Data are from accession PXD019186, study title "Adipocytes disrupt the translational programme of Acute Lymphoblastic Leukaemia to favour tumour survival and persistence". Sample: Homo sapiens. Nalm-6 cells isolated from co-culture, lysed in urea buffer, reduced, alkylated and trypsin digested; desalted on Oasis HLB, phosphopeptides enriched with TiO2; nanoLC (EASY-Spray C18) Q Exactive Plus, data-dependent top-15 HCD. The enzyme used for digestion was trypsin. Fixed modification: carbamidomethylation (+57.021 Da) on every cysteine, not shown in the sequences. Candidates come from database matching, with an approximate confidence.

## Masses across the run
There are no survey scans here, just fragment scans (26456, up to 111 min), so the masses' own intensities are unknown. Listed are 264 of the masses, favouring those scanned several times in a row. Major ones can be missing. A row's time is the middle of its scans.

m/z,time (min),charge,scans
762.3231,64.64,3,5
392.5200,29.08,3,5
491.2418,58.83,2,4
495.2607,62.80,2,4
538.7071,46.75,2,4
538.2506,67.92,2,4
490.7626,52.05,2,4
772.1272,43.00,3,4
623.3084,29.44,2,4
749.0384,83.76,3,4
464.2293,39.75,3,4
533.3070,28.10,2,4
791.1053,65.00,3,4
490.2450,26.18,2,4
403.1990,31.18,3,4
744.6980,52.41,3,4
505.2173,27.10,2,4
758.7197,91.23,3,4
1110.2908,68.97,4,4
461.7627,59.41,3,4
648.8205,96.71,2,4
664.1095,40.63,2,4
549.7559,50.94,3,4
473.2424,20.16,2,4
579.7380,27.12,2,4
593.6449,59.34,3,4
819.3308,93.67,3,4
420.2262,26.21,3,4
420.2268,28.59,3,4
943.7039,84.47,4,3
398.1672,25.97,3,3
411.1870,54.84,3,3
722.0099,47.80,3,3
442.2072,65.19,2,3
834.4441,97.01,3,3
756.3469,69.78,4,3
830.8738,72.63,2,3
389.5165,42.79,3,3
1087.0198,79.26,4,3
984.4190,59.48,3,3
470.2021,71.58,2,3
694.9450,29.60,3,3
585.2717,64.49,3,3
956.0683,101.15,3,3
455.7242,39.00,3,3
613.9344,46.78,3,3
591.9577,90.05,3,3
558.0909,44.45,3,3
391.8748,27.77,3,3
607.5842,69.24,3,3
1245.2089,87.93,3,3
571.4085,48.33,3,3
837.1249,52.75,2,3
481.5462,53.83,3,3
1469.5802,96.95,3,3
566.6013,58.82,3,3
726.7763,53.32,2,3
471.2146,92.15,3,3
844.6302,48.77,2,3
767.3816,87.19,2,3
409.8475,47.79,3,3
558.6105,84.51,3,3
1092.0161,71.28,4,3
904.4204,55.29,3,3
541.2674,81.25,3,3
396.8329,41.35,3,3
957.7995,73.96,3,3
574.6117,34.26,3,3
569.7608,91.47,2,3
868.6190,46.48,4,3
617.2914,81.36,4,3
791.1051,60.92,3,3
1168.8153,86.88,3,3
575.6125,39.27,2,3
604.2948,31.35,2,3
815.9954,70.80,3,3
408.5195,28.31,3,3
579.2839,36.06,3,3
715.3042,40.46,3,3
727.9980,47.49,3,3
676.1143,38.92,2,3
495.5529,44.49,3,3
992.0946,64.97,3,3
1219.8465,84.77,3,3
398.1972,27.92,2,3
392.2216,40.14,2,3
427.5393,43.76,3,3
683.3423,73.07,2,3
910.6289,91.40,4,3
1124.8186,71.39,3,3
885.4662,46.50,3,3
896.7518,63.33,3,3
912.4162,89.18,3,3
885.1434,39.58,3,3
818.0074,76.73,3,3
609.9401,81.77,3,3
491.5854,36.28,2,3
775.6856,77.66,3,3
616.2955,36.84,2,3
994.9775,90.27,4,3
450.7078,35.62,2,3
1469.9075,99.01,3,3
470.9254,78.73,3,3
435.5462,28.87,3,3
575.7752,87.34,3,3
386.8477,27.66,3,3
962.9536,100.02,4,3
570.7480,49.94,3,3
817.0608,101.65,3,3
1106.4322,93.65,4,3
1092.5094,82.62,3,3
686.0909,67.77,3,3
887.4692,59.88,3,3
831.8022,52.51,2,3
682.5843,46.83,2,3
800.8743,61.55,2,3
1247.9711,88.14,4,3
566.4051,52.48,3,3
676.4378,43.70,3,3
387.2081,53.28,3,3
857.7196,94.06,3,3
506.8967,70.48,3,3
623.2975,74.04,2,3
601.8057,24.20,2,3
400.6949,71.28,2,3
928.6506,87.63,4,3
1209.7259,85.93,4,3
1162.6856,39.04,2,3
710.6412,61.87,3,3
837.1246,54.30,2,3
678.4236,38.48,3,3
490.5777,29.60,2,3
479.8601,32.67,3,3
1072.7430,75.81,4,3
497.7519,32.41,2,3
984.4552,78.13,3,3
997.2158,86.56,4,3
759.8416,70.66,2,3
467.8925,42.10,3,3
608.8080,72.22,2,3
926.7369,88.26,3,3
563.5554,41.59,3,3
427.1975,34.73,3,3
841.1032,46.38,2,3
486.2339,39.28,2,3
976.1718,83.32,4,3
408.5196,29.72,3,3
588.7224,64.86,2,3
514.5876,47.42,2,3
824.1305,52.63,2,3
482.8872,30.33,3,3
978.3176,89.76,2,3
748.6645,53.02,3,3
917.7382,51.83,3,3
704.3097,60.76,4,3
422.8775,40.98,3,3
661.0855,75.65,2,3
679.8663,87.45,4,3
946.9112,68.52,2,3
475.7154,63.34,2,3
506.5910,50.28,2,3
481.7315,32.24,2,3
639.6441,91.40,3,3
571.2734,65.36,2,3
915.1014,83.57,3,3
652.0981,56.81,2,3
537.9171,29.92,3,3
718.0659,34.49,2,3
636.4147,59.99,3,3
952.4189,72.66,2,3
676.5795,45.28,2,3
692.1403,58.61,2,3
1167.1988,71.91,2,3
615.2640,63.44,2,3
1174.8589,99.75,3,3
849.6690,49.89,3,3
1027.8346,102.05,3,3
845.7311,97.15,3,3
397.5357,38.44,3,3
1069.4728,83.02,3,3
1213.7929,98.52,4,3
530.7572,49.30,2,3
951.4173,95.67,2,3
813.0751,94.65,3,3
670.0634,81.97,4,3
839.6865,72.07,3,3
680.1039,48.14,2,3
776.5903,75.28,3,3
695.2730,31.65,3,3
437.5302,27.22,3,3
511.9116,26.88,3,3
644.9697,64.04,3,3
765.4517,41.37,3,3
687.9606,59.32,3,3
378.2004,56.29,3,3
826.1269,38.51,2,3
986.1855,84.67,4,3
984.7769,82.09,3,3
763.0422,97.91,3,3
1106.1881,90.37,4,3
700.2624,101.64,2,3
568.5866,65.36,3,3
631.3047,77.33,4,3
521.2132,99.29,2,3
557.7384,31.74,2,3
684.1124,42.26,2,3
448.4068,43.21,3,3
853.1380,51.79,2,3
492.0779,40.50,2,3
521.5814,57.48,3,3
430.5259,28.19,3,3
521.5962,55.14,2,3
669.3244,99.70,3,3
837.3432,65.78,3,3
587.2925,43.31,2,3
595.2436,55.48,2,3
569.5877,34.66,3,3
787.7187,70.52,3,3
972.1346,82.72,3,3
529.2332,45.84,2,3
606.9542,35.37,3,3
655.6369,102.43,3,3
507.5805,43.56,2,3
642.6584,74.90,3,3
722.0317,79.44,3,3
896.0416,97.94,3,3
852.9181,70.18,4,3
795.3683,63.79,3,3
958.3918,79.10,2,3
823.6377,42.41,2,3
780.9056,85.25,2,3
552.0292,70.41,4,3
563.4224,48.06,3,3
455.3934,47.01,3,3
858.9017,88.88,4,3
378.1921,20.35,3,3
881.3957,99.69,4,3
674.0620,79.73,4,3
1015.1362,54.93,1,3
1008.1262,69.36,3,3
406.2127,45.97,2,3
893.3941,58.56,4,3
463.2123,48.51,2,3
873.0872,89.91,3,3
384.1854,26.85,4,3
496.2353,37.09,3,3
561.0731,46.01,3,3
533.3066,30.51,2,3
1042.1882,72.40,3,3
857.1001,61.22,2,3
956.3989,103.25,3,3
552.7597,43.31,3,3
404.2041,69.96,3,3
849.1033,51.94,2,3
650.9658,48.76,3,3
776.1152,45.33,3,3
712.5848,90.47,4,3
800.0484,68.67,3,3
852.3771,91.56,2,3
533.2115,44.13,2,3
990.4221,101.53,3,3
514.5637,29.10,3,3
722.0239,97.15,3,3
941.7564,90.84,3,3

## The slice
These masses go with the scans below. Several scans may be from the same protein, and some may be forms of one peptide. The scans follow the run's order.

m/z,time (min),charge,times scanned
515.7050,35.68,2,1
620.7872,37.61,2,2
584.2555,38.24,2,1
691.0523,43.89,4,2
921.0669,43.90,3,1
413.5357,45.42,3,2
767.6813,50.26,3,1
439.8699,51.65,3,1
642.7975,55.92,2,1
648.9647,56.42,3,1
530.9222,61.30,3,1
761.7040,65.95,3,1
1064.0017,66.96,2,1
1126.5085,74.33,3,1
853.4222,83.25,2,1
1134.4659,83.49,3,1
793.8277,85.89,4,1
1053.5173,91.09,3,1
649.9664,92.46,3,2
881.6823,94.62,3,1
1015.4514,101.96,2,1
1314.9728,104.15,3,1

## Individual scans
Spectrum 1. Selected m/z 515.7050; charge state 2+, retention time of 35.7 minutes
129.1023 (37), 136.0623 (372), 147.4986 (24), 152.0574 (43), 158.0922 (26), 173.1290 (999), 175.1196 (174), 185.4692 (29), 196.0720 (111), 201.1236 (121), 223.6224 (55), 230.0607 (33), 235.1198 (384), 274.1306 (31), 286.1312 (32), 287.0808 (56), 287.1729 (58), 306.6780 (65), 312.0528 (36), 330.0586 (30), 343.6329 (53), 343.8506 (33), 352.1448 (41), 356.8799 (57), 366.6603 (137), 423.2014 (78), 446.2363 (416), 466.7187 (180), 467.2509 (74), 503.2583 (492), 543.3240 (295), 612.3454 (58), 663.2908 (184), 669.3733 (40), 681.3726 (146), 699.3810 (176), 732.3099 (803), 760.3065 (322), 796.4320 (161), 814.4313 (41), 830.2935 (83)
Peak labels: 175.1196 y1 +R | 446.2363 y4 +PSS | 223.6224 y4(2+) | 503.2583 y5 +G | 663.2908 y6 +C | 830.2935 y7 +S[Phospho] | 201.1236 b2 +SI | 158.0922 y1-NH3 | 732.3099 y7-H3PO4 | 366.6603 y7-H3PO4(2+) | 423.2014 y8-H3PO4(2+) | 173.1290 a2 | 466.7187 precursor-H3PO4(2+)
Possible sequences:
1) SIS[Phospho]CGPSSR [almost certain, 99%]

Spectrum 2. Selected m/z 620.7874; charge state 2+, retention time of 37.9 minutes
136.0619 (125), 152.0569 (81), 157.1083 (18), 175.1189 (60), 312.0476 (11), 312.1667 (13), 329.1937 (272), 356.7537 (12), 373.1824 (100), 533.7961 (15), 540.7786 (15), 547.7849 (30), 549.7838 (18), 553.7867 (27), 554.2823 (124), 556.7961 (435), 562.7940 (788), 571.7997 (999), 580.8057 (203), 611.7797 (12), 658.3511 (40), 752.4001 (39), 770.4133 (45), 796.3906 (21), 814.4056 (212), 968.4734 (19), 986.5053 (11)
Peak labels: 175.1189 y1 +R | 329.1937 y3 +PG | 373.1824 b3 +RTD | 658.3511 b6 +ALT | 157.1083 y1-H2O | 312.1667 y3-NH3 | 770.4133 y8-H3PO4 | 986.5053 y10-H3PO4 | 814.4056 b8-H3PO4 | 968.4734 b10-H3PO4 | 571.7997 precursor-H3PO4(2+) | 611.7797 precursor-H2O(2+)
Possible sequences:
1) RTDALTSS[Phospho]PGR [highly likely, 85%]
2) RTDALTS[Phospho]SPGR [less likely, 15%]

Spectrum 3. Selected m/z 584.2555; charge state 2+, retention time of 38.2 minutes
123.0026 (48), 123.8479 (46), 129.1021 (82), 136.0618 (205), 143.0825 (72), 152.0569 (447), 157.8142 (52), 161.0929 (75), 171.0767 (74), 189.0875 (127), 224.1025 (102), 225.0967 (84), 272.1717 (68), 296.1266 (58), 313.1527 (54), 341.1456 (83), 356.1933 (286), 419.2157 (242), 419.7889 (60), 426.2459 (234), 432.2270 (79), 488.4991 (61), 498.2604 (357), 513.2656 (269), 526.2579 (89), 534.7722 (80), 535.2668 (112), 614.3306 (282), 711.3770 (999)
Peak labels: 272.1717 y2 +PR | 426.2459 y4 +PG | 614.3306 y6 +TS | 711.3770 y7 +P | 356.1933 y7(2+) | 189.0875 b2 +ST | 171.0767 b2-H2O | 161.0929 a2 | 535.2668 precursor-H3PO4(2+)
Possible sequences:
1) STST[Phospho]PTSPGPR [about even, 60%]
2) STS[Phospho]TPTSPGPR [less likely, 35%]

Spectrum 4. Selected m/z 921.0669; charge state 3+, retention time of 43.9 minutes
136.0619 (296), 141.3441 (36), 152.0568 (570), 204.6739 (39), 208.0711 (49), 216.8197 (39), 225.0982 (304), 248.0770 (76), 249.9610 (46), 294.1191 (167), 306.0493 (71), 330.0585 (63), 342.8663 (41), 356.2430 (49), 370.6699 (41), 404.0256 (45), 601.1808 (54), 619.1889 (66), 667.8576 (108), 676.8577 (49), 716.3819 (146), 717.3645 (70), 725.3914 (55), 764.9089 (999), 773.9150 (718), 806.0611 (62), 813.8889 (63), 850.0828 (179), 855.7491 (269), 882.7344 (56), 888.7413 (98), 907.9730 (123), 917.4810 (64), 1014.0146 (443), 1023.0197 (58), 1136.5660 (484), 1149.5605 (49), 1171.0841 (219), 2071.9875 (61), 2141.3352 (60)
Peak labels: 813.8889 y14(2+) | 225.0982 b2 +SH | 667.8576 y12-H3PO4(2+) | 716.3819 y13-H3PO4(2+) | 764.9089 y14-H3PO4(2+) | 907.9730 y17-H3PO4(2+) | 1014.0146 y19-H3PO4(2+) | 1136.5660 y22-H3PO4(2+) | 294.1191 b3-H3PO4 | 619.1889 b6-H2O
Possible sequences:
1) SHS[Phospho]GTSPDNTAPPPPPPRPQPSHS[Phospho]R [about even, 40%]
2) SHS[Phospho]GTSPDNTAPPPPPPRPQPS[Phospho]HSR [about even, 40%]

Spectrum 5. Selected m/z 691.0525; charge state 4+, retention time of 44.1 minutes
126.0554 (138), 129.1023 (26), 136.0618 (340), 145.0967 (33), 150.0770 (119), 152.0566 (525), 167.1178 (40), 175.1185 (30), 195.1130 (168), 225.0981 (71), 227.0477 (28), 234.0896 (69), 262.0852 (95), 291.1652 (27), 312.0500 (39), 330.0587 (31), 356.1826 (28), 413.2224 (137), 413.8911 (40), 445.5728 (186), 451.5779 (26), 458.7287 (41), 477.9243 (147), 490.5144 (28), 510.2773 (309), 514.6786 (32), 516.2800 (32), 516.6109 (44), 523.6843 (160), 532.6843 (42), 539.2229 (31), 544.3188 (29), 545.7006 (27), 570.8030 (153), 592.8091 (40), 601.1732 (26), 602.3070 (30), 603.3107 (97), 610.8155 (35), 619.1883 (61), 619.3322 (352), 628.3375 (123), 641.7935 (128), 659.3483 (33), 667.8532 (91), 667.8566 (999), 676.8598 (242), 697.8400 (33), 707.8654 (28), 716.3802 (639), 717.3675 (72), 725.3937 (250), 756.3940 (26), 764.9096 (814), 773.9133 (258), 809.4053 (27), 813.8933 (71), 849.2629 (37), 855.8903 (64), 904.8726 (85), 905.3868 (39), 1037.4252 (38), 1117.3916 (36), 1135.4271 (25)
Peak labels: 175.1185 y1 +R | 813.8933 y14(2+) | 225.0981 b2 +SH | 849.2629 b8 | 532.6843 b10(2+) +NT | 570.8030 y10-H3PO4(2+) | 619.3322 y11-H3PO4(2+) | 667.8566 y12-H3PO4(2+) | 716.3802 y13-H3PO4(2+) | 764.9096 y14-H3PO4(2+) | 539.2229 b6-H3PO4 | 619.1883 b6-H2O | 523.6843 b10-H2O(2+) | 1037.4252 b11-H3PO4 | 1117.3916 b11-H2O | 167.1178 int(PP-CO) | 195.1130 int(PP)
Possible sequences:
1) SHS[Phospho]GTSPDNTAPPPPPPRPQPSHS[Phospho]R [less likely, 20%]
2) SHSGTS[Phospho]PDNTAPPPPPPRPQPSHS[Phospho]R [less likely, 20%]
3) SHS[Phospho]GTSPDNTAPPPPPPRPQPS[Phospho]HSR [less likely, 15%]
4) SHSGTS[Phospho]PDNTAPPPPPPRPQPS[Phospho]HSR [less likely, 15%]

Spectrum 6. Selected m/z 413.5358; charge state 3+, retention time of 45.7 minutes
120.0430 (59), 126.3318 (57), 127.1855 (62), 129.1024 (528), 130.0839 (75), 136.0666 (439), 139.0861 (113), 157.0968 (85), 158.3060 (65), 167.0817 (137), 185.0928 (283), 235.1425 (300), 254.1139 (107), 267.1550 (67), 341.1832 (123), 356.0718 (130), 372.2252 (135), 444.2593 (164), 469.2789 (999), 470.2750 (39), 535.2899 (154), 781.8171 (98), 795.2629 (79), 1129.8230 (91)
Peak labels: 372.2252 y3 +PQK | 469.2789 y4 +P | 235.1425 y4(2+) | 444.2593 y8(2+) | 185.0928 b2 +SP | 129.1024 y1-H2O | 167.0817 b2-H2O | 254.1139 b3-H3PO4 | 535.2899 b6-H3PO4 | 157.0968 a2
Possible sequences:
1) SPS[Phospho]PALHPPQK [about even, 55%]
2) S[Phospho]PSPALHPPQK [about even, 40%]

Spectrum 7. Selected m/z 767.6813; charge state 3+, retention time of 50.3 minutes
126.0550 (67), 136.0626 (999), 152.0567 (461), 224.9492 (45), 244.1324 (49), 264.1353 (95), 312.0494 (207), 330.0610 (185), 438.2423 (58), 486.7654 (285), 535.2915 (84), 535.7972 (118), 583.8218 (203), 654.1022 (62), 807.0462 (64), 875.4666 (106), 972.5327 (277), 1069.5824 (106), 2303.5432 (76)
Peak labels: 875.4666 y8 | 438.2423 y8(2+) | 972.5327 y9 +P | 486.7654 y9(2+) | 1069.5824 y10 +P | 535.2915 y10(2+) | 583.8218 y11(2+) +P
Possible sequences:
1) SHSGTS[Phospho]PDNTAPPPPPPRPQPS [less likely, 25%]
2) S[Phospho]HSGTSPDNTAPPPPPPRPQPS [less likely, 20%]
3) SHS[Phospho]GTSPDNTAPPPPPPRPQPS [less likely, 5%]

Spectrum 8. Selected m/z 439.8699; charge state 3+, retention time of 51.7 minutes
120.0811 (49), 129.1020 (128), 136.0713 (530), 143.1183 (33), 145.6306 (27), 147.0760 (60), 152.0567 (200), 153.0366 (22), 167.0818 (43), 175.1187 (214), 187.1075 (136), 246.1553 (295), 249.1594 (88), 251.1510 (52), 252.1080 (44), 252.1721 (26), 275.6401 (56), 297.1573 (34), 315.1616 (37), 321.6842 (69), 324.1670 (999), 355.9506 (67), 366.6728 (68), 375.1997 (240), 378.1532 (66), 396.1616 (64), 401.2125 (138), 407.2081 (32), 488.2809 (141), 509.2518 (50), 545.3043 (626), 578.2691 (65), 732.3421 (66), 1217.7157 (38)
Peak labels: 175.1187 y1 +R | 246.1553 y2 +A | 375.1997 y3 +E | 488.2809 y4 +L | 545.3043 y5 +G | 321.6842 y6(2+) +P | 252.1080 b2 +HN | 396.1616 b4 +GS | 509.2518 b5 +L | 378.1532 b4-H2O | 578.2691 b6-H3PO4 | 732.3421 b8-H3PO4 | 366.6728 b8-H3PO4(2+) | 407.2081 precursor-H3PO4(3+)
Possible sequences:
1) HNGSLS[Phospho]PGLEAR [almost certain, 99%]

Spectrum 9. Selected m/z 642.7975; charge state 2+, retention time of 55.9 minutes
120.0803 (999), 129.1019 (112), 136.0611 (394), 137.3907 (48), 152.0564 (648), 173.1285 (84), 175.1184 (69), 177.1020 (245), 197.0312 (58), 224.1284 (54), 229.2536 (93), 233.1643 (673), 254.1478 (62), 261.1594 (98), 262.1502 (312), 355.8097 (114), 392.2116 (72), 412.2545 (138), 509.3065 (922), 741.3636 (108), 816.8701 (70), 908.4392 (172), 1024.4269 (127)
Peak labels: 412.2545 y4 | 509.3065 y5 +P | 1024.4269 y10 | 261.1594 b2 +LF | 129.1019 y1-H2O | 233.1643 a2 | 120.0803 immonium F
Possible sequences:
1) LFS[Phospho]SSSSPPPAK [less likely, 25%]
2) LFSS[Phospho]SSSPPPAK [less likely, 25%]
3) LFSSSSS[Phospho]PPPAK [less likely, 20%]
4) LFSSS[Phospho]SSPPPAK [less likely, 10%]

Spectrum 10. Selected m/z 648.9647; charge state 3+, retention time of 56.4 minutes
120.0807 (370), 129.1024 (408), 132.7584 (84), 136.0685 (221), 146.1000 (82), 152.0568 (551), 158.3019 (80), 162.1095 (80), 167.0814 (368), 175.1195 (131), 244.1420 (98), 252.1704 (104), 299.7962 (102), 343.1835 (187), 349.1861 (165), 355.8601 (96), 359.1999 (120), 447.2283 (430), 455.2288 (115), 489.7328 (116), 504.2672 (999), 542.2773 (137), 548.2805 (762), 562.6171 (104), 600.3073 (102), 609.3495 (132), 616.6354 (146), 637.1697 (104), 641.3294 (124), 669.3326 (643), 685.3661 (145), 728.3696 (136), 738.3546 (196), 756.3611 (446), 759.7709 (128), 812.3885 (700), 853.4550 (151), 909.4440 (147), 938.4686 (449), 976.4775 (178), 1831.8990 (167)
Peak labels: 175.1195 y1 +R | 447.2283 y4 +SAN | 548.2805 y5 +T | 812.3885 y7 +YT | 909.4440 y8 +P | 455.2288 y8(2+) | 244.1420 b2 +SR | 669.3326 b6 | 756.3611 b7 +S | 489.7328 y9-H3PO4(2+) | 738.3546 b7-H2O | 938.4686 b9-H3PO4 | 728.3696 a7
Possible sequences:
1) SRPEAQSLS[Phospho]PYTTSANR [almost certain, 98%]

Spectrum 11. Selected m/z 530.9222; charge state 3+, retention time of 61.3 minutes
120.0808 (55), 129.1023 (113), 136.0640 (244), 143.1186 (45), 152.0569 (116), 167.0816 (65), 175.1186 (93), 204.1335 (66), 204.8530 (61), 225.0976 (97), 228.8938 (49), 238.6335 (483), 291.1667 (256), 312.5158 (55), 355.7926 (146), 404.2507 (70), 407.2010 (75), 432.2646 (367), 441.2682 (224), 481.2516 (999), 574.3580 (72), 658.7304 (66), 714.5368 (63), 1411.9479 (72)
Peak labels: 204.1335 y2 +GK | 291.1667 y3 +S | 404.2507 y4 +I | 574.3580 y6 +GI | 225.0976 b2 +SH | 129.1023 y1-H2O | 407.2010 b4-H3PO4
Possible sequences:
1) SHLS[Phospho]PEQGTGIISGK [more likely than not, 80%]

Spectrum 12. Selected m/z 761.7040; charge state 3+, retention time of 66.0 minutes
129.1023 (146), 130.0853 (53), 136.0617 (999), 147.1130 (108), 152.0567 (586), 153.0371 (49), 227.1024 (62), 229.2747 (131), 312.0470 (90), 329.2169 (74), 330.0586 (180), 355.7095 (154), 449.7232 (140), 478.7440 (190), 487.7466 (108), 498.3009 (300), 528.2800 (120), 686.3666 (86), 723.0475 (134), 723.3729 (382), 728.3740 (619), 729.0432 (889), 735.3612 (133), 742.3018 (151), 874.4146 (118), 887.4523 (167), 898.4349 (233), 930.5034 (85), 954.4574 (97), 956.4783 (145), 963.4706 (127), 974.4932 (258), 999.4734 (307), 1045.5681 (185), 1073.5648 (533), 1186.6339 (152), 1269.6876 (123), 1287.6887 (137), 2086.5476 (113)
Peak labels: 147.1130 y1 +K | 498.3009 b4 | 887.4523 b9 | 974.4932 b10 +S | 487.7466 b10(2+) | 1073.5648 b11 +V | 1186.6339 b12 +L | 1287.6887 b13 +T | 129.1023 y1-H2O | 130.0853 y1-NH3 | 329.2169 y3-H3PO4 | 898.4349 y9-H3PO4 | 449.7232 y9-H3PO4(2+) | 999.4734 y10-H3PO4 | 956.4783 b10-H2O | 478.7440 b10-H2O(2+) | 528.2800 b11-H2O(2+) | 1269.6876 b13-H2O | 963.4706 b20-H3PO4(2+) | 729.0432 precursor-H3PO4(3+)
Possible sequences:
1) RLIDSSGSASVLTHSSSGNS[Phospho]LK [less likely, 35%]
2) RLIDSSGSASVLTHS[Phospho]SSGNSLK [less likely, 20%]
3) RLIDSSGSASVLTHSS[Phospho]SGNSLK [less likely, 15%]
4) RLIDSSGSASVLTHSSS[Phospho]GNSLK [less likely, 15%]

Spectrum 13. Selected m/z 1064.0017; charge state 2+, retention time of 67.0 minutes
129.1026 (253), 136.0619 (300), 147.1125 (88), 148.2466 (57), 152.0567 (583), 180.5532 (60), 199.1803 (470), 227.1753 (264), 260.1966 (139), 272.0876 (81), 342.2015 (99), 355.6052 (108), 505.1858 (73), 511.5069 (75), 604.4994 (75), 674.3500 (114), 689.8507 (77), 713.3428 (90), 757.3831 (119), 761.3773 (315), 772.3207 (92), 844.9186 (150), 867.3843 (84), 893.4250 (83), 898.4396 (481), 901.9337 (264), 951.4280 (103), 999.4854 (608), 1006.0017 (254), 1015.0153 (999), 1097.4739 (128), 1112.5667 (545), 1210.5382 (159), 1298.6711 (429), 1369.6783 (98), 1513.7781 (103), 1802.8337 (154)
Peak labels: 147.1125 y1 +K | 260.1966 y2 +L | 772.3207 y7 | 1210.5382 y11 | 227.1753 b2 +LI | 342.2015 b3 +D | 129.1026 y1-H2O | 674.3500 y7-H3PO4 | 761.3773 y8-H3PO4 | 898.4396 y9-H3PO4 | 999.4854 y10-H3PO4 | 1112.5667 y11-H3PO4 | 1298.6711 y13-H3PO4 | 757.3831 y16-H3PO4(2+) | 1802.8337 y19-H3PO4 | 901.9337 y19-H3PO4(2+) | 713.3428 b8-H2O | 199.1803 a2 | 1015.0153 precursor-H3PO4(2+)
Possible sequences:
1) LIDSSGSASVLTHSSSGNS[Phospho]LK [about even, 40%]
2) LIDSSGSASVLTHSSS[Phospho]GNSLK [less likely, 30%]
3) LIDSSGSASVLTHSS[Phospho]SGNSLK [less likely, 20%]
4) LIDSSGSASVLTHS[Phospho]SSGNSLK [less likely, 5%]

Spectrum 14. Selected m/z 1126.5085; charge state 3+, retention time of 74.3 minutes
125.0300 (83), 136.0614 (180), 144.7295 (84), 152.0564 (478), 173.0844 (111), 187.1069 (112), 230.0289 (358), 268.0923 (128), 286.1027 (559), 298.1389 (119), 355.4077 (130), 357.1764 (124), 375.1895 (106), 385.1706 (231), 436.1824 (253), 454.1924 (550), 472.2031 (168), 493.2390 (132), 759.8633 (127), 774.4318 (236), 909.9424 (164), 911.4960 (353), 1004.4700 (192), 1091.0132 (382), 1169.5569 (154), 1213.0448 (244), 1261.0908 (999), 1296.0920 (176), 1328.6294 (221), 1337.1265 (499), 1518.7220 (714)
Peak labels: 774.4318 y7 | 911.4960 y8 +H | 1518.7220 y14 | 759.8633 y14(2+) | 909.9424 y18(2+) | 1091.0132 y22(2+) | 1261.0908 y26(2+) | 286.1027 b3-H2O | 385.1706 b4-H2O | 472.2031 b5-H2O | 187.1069 int(SV) | 375.1895 int(VSST)
Possible sequences:
1) ESSVSVTS[Phospho]PSGVSSSTSGGVSSTSNMHGSLLQEK [about even, 40%]
2) ESSVS[Phospho]VTSPSGVSSSTSGGVSSTSNMHGSLLQEK [less likely, 5%]
3) ESS[Phospho]VSVTSPSGVSSSTSGGVSSTSNMHGSLLQEK [less likely, 5%]

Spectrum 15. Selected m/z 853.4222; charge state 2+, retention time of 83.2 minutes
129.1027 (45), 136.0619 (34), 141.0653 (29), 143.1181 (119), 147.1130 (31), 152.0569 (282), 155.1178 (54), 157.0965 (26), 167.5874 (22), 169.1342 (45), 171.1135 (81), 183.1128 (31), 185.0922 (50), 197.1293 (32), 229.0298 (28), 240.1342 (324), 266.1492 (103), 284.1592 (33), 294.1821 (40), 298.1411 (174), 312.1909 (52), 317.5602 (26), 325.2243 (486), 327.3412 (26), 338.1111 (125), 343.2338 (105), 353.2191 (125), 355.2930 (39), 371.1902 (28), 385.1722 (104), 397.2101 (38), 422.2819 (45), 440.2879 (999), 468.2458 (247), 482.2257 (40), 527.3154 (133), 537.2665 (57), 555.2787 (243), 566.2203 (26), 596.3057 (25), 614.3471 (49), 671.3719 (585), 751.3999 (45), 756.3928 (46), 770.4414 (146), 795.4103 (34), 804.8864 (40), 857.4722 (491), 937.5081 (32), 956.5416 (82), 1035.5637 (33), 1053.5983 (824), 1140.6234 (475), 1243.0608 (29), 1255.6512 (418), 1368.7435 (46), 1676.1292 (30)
Peak labels: 147.1130 y1 +K | 343.2338 y3 +PV | 440.2879 y4 +P | 527.3154 y5 +S | 614.3471 y6 +S | 671.3719 y7 +G | 770.4414 y8 +V | 857.4722 y9 +S | 956.5416 y10 +V | 1053.5983 y11 +P | 1140.6234 y12 +S | 1255.6512 y13 +D | 1368.7435 y14 +L | 171.1135 b2 +AV | 338.1111 b3 +S[Phospho] | 566.2203 b5 +LD | 129.1027 y1-H2O | 325.2243 y3-H2O | 240.1342 b3-H3PO4 | 353.2191 b4-H3PO4 | 468.2458 b5-H3PO4 | 555.2787 b6-H3PO4 | 751.3999 b8-H3PO4 | 937.5081 b10-H3PO4 | 143.1181 a2 | 157.0965 int(VG) | 169.1342 int(PV-CO) | 185.0922 int(SP) | 197.1293 int(PV) | 266.1492 int(SPV-H2O) | 284.1592 int(SPV) | 294.1821 int(PPV) | 371.1902 int(SPVS)
Possible sequences:
1) AVS[Phospho]LDSPVSVGSSPPVK [almost certain, 99%]

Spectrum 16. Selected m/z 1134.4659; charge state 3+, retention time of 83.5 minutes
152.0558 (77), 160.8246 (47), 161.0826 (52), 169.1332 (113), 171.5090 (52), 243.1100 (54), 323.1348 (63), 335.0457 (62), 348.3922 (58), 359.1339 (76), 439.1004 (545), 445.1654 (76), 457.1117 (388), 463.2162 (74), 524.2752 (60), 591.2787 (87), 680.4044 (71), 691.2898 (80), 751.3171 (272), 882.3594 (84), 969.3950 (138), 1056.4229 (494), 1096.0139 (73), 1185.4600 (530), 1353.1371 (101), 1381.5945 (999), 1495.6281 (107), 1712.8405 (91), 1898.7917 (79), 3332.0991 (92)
Peak labels: 591.2787 y5 | 751.3171 y6 +C | 882.3594 y7 +M | 969.3950 y8 +S | 1056.4229 y9 +S | 1185.4600 y10 +E | 1381.5945 y12 +PV | 691.2898 y12(2+) | 1495.6281 y13 +N | 463.2162 b9-H3PO4(2+) | 243.1100 int(NQ) | 445.1654 int(SNQD)
Possible sequences:
1) VSNQDSKS[Phospho]PLGFYCDQNPVESSMCQSNSR [about even, 60%]
2) VSNQDS[Phospho]KSPLGFYCDQNPVESSMCQSNSR [less likely, 15%]
3) VS[Phospho]NQDSKSPLGFYCDQNPVESSMCQSNSR [less likely, 15%]

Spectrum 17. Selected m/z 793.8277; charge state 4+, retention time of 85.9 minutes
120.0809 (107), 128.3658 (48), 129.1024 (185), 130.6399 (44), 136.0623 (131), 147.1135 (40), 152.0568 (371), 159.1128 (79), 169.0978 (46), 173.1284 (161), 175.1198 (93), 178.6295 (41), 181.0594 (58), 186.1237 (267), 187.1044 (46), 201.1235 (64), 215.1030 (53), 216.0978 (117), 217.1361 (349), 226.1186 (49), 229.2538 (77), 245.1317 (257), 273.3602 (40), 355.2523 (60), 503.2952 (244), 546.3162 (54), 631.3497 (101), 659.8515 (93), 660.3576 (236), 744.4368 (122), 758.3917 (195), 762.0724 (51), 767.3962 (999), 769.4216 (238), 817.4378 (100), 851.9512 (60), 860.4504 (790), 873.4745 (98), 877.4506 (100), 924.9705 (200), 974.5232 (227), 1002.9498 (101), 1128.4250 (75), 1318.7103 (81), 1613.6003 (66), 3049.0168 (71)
Peak labels: 175.1198 y1 +R | 503.2952 y4 +NTL | 631.3497 y5 +Q | 744.4368 y6 +L | 873.4745 y7 +E | 974.5232 y8 +T | 1318.7103 y11 +TDK | 659.8515 y11(2+) | 767.3962 y13(2+) +SQ | 860.4504 y15(2+) +SV | 924.9705 y16(2+) +E | 245.1317 b2 +ML | 186.1237 y3-H2O(2+) | 758.3917 y13-H2O(2+) | 217.1361 a2 | 216.0978 int(SQ)
Possible sequences:
1) MLAES[Phospho]DES[Phospho]GDEESVSQTDKTELQNTLR [highly likely, 90%]

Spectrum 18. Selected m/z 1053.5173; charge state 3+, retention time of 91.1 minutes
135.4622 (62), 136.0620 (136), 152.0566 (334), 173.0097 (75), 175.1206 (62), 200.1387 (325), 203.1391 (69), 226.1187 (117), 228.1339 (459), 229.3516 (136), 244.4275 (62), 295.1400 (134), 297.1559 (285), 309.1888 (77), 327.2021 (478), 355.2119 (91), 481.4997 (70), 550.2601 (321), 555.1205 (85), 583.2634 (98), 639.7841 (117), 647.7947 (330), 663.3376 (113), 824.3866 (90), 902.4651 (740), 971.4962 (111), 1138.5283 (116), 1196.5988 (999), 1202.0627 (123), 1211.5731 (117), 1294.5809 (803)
Peak labels: 175.1206 y1 +R | 550.2601 y5 | 663.3376 y6 +L | 902.4651 y9 +PAA | 1294.5809 y12 +PQS[Phospho] | 647.7947 y12(2+) | 228.1339 b2 +NL | 327.2021 b3 +V | 971.4962 y10-H3PO4 | 1196.5988 y12-H3PO4 | 309.1888 b3-H2O | 200.1387 a2 | 226.1187 int(PQ) | 297.1559 int(PAQ)
Possible sequences:
1) NLVPTTPGESTAPAQVSTLPQS[Phospho]PAALSSSNR [highly likely, 90%]

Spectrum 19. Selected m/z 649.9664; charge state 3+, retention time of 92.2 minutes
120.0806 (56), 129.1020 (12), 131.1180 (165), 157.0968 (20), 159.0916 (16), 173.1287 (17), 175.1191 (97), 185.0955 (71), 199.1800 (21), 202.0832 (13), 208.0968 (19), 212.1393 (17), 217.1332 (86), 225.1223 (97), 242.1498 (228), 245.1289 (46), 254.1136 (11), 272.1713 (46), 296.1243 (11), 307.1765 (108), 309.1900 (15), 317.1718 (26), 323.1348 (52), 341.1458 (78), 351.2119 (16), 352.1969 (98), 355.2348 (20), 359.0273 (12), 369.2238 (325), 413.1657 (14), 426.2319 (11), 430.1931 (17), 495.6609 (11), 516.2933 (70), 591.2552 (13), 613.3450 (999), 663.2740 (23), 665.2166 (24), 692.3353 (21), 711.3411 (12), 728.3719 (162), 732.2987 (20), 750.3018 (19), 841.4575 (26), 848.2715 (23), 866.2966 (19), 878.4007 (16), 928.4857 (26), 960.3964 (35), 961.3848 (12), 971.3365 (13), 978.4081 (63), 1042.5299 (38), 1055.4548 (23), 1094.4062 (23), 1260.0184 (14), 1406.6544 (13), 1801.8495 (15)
Peak labels: 175.1191 y1 +R | 272.1713 y2 +P | 369.2238 y3 +P | 516.2933 y4 +F | 613.3450 y5 +P | 307.1765 y5(2+) | 728.3719 y6 +D | 841.4575 y7 +L | 928.4857 y8 +S | 1042.5299 y9 +N | 242.1498 b2 +LQ | 426.2319 b4 +PS | 351.2119 y3-H2O | 352.1969 y3-NH3 | 711.3411 y6-NH3 | 225.1223 b2-NH3 | 202.0832 int(NS) | 217.1332 int(PF-CO) | 245.1289 int(PF) | 323.1348 int(PEN-H2O) | 341.1458 int(PEN) | 430.1931 int(NSLD) | 665.2166 int(PSSS[Phospho]PE) | 120.0806 immonium F
Possible sequences:
1) LQPSSS[Phospho]PENSLDPFPPR [more likely than not, 75%]
2) LQPSS[Phospho]SPENSLDPFPPR [less likely, 20%]

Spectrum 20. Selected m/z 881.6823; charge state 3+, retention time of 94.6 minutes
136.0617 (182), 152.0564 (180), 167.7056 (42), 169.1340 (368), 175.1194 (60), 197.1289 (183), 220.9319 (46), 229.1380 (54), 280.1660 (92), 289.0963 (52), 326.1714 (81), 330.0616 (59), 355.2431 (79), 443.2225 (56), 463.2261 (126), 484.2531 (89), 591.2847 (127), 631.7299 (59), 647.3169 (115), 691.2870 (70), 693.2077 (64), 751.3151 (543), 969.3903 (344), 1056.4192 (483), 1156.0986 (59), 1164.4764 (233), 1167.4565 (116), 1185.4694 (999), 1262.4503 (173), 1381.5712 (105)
Peak labels: 175.1194 y1 +R | 463.2261 y4 +SNS | 591.2847 y5 +Q | 751.3151 y6 +C | 969.3903 y8 +SM | 1056.4192 y9 +S | 1185.4694 y10 +E | 1381.5712 y12 +PV | 691.2870 y12(2+) | 1262.4503 b10 | 1167.4565 y10-H2O | 280.1660 b3-H3PO4 | 484.2531 b5-H3PO4 | 647.3169 b6-H3PO4 | 1164.4764 b10-H3PO4 | 169.1340 int(PV-CO) | 197.1289 int(PV) | 289.0963 int(CQ) | 326.1714 int(PVE)
Possible sequences:
1) S[Phospho]PLGFYCDQNPVESSMCQSNSR [almost certain, 99%]

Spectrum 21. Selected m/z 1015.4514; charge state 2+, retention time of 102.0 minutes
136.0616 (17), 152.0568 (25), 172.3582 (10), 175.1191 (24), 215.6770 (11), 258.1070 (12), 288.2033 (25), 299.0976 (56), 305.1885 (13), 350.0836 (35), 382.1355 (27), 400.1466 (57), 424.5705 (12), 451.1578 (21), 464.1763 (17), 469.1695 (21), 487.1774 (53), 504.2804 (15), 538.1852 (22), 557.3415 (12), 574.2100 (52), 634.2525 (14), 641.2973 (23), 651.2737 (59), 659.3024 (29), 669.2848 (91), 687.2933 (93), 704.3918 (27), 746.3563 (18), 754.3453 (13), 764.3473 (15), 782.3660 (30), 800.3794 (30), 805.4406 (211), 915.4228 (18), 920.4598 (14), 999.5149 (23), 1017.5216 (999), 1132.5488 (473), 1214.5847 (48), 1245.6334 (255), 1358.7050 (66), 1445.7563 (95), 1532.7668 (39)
Peak labels: 175.1191 y1 +R | 288.2033 y2 +L | 504.2804 y4 +SE | 704.3918 y6 +SL | 805.4406 y7 +T | 920.4598 y8 +D | 1017.5216 y9 +P | 1132.5488 y10 +D | 1245.6334 y11 +I | 1358.7050 y12 +L | 1445.7563 y13 +S | 1532.7668 y14 +S | 999.5149 y9-H2O | 299.0976 b4-H3PO4 | 400.1466 b5-H3PO4 | 487.1774 b6-H3PO4 | 574.2100 b7-H3PO4 | 687.2933 b8-H3PO4 | 800.3794 b9-H3PO4
Possible sequences:
1) GS[Phospho]GDTSSLIDPDTSLSELR [more likely than not, 70%]
2) GSGDT[Phospho]SSLIDPDTSLSELR [less likely, 25%]

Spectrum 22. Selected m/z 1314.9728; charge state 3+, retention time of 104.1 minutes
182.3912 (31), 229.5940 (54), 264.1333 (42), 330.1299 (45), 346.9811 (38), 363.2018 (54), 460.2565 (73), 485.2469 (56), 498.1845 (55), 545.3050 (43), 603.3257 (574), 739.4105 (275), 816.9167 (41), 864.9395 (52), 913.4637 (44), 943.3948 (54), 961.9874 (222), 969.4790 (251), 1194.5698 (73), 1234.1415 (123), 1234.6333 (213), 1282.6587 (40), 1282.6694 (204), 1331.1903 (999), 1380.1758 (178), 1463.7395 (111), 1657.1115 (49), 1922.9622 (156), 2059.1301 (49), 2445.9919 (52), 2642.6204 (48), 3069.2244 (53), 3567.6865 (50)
Peak labels: 603.3257 y5 | 969.4790 y9 | 485.2469 y9(2+) | 1194.5698 y11 +PQ | 1463.7395 y14 +PTA | 864.9395 y17(2+) +PPA | 913.4637 y18(2+) +P | 1922.9622 y19 +P | 961.9874 y19(2+) | 1380.1758 y27(2+) | 943.3948 b8 | 1234.1415 y25-H3PO4(2+) | 1282.6694 y26-H3PO4(2+) | 1331.1903 y27-H3PO4(2+) | 498.1845 b4-NH3 | 330.1299 int(EEA) | 363.2018 int(PPPA) | 460.2565 int(PPPPA) | 1234.6333 y25-H3PO4(2+) iso1
Possible sequences:
1) QQEEEAVELQPPPPAPLS[Phospho]PPPPAPTAPQPPGDPLMSR [highly likely, 90%]

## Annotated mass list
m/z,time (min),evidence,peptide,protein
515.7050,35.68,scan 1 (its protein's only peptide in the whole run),SIS[Phospho]CGPSSR,PDE4DIP (or a close relative) (rests on one peptide)
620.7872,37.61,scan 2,RTDALTSS[Phospho]PGR (site uncertain),MCM2
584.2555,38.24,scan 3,STST[Phospho]PTSPGPR (site uncertain),ATXN2L
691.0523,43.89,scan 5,SHS[Phospho]GTSPDNTAPPPPPPRPQPSHS[Phospho]R (only a guess),"REPS1, if the peptide is right"
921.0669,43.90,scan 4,SHS[Phospho]GTSPDNTAPPPPPPRPQPSHS[Phospho]R (only a guess),"REPS1, if the peptide is right"
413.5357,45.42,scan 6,SPS[Phospho]PALHPPQK (site uncertain),YTHDC2
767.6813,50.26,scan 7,SHSGTS[Phospho]PDNTAPPPPPPRPQPS (only a guess),"REPS1, if the peptide is right"
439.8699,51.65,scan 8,HNGSLS[Phospho]PGLEAR,TNKS1BP1
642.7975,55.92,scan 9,LFS[Phospho]SSSSPPPAK (site uncertain),MAPK8IP3
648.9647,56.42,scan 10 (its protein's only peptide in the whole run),SRPEAQSLS[Phospho]PYTTSANR,MTA2 (rests on one peptide)
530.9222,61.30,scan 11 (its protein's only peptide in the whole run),SHLS[Phospho]PEQGTGIISGK (uncertain),"ZBTB8A, if the peptide is right (rests on one peptide)"
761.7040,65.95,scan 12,RLIDSSGSASVLTHSSSGNS[Phospho]LK (site uncertain),OSBPL9
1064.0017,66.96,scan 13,LIDSSGSASVLTHSSSGNS[Phospho]LK (site uncertain),OSBPL9
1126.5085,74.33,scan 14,ESSVSVTS[Phospho]PSGVSSSTSGGVSSTSNMHGSLLQEK (only a guess),"NCOA3, if the peptide is right"
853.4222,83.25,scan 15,AVS[Phospho]LDSPVSVGSSPPVK,NCOA3
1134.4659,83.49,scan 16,VSNQDSKS[Phospho]PLGFYCDQNPVESSMCQSNSR (site uncertain),NCOA3
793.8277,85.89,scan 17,MLAES[Phospho]DES[Phospho]GDEESVSQTDKTELQNTLR,OSBP
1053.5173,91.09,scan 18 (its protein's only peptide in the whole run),NLVPTTPGESTAPAQVSTLPQS[Phospho]PAALSSSNR,ZC3HAV1 (rests on one peptide)
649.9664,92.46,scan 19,LQPSSS[Phospho]PENSLDPFPPR (site uncertain),ATXN2L
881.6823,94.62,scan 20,S[Phospho]PLGFYCDQNPVESSMCQSNSR,NCOA3
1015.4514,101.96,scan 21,GS[Phospho]GDTSSLIDPDTSLSELR (site uncertain),LRRFIP2
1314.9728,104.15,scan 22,QQEEEAVELQPPPPAPLS[Phospho]PPPPAPTAPQPPGDPLMSR,PPP1R18

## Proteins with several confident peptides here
- Scans 3 and 19: 2 peptides of Ataxin-2-like protein (ATXN2L, Q8WWM7). These scans cover residues 554-570 and 678-688 of its 1075 residues.
- Scans 12 and 13: 2 peptides of Oxysterol-binding protein-related protein 9 (OSBPL9, Q96SU4). These scans cover residues 310-331 of its 736 residues.
- Scans 15, 16 and 20: 3 peptides of Nuclear receptor coactivator 3 (NCOA3, Q9Y6Q9). These scans cover residues 562-590 and 855-871 of its 1424 residues. Scan 14 may belong here too.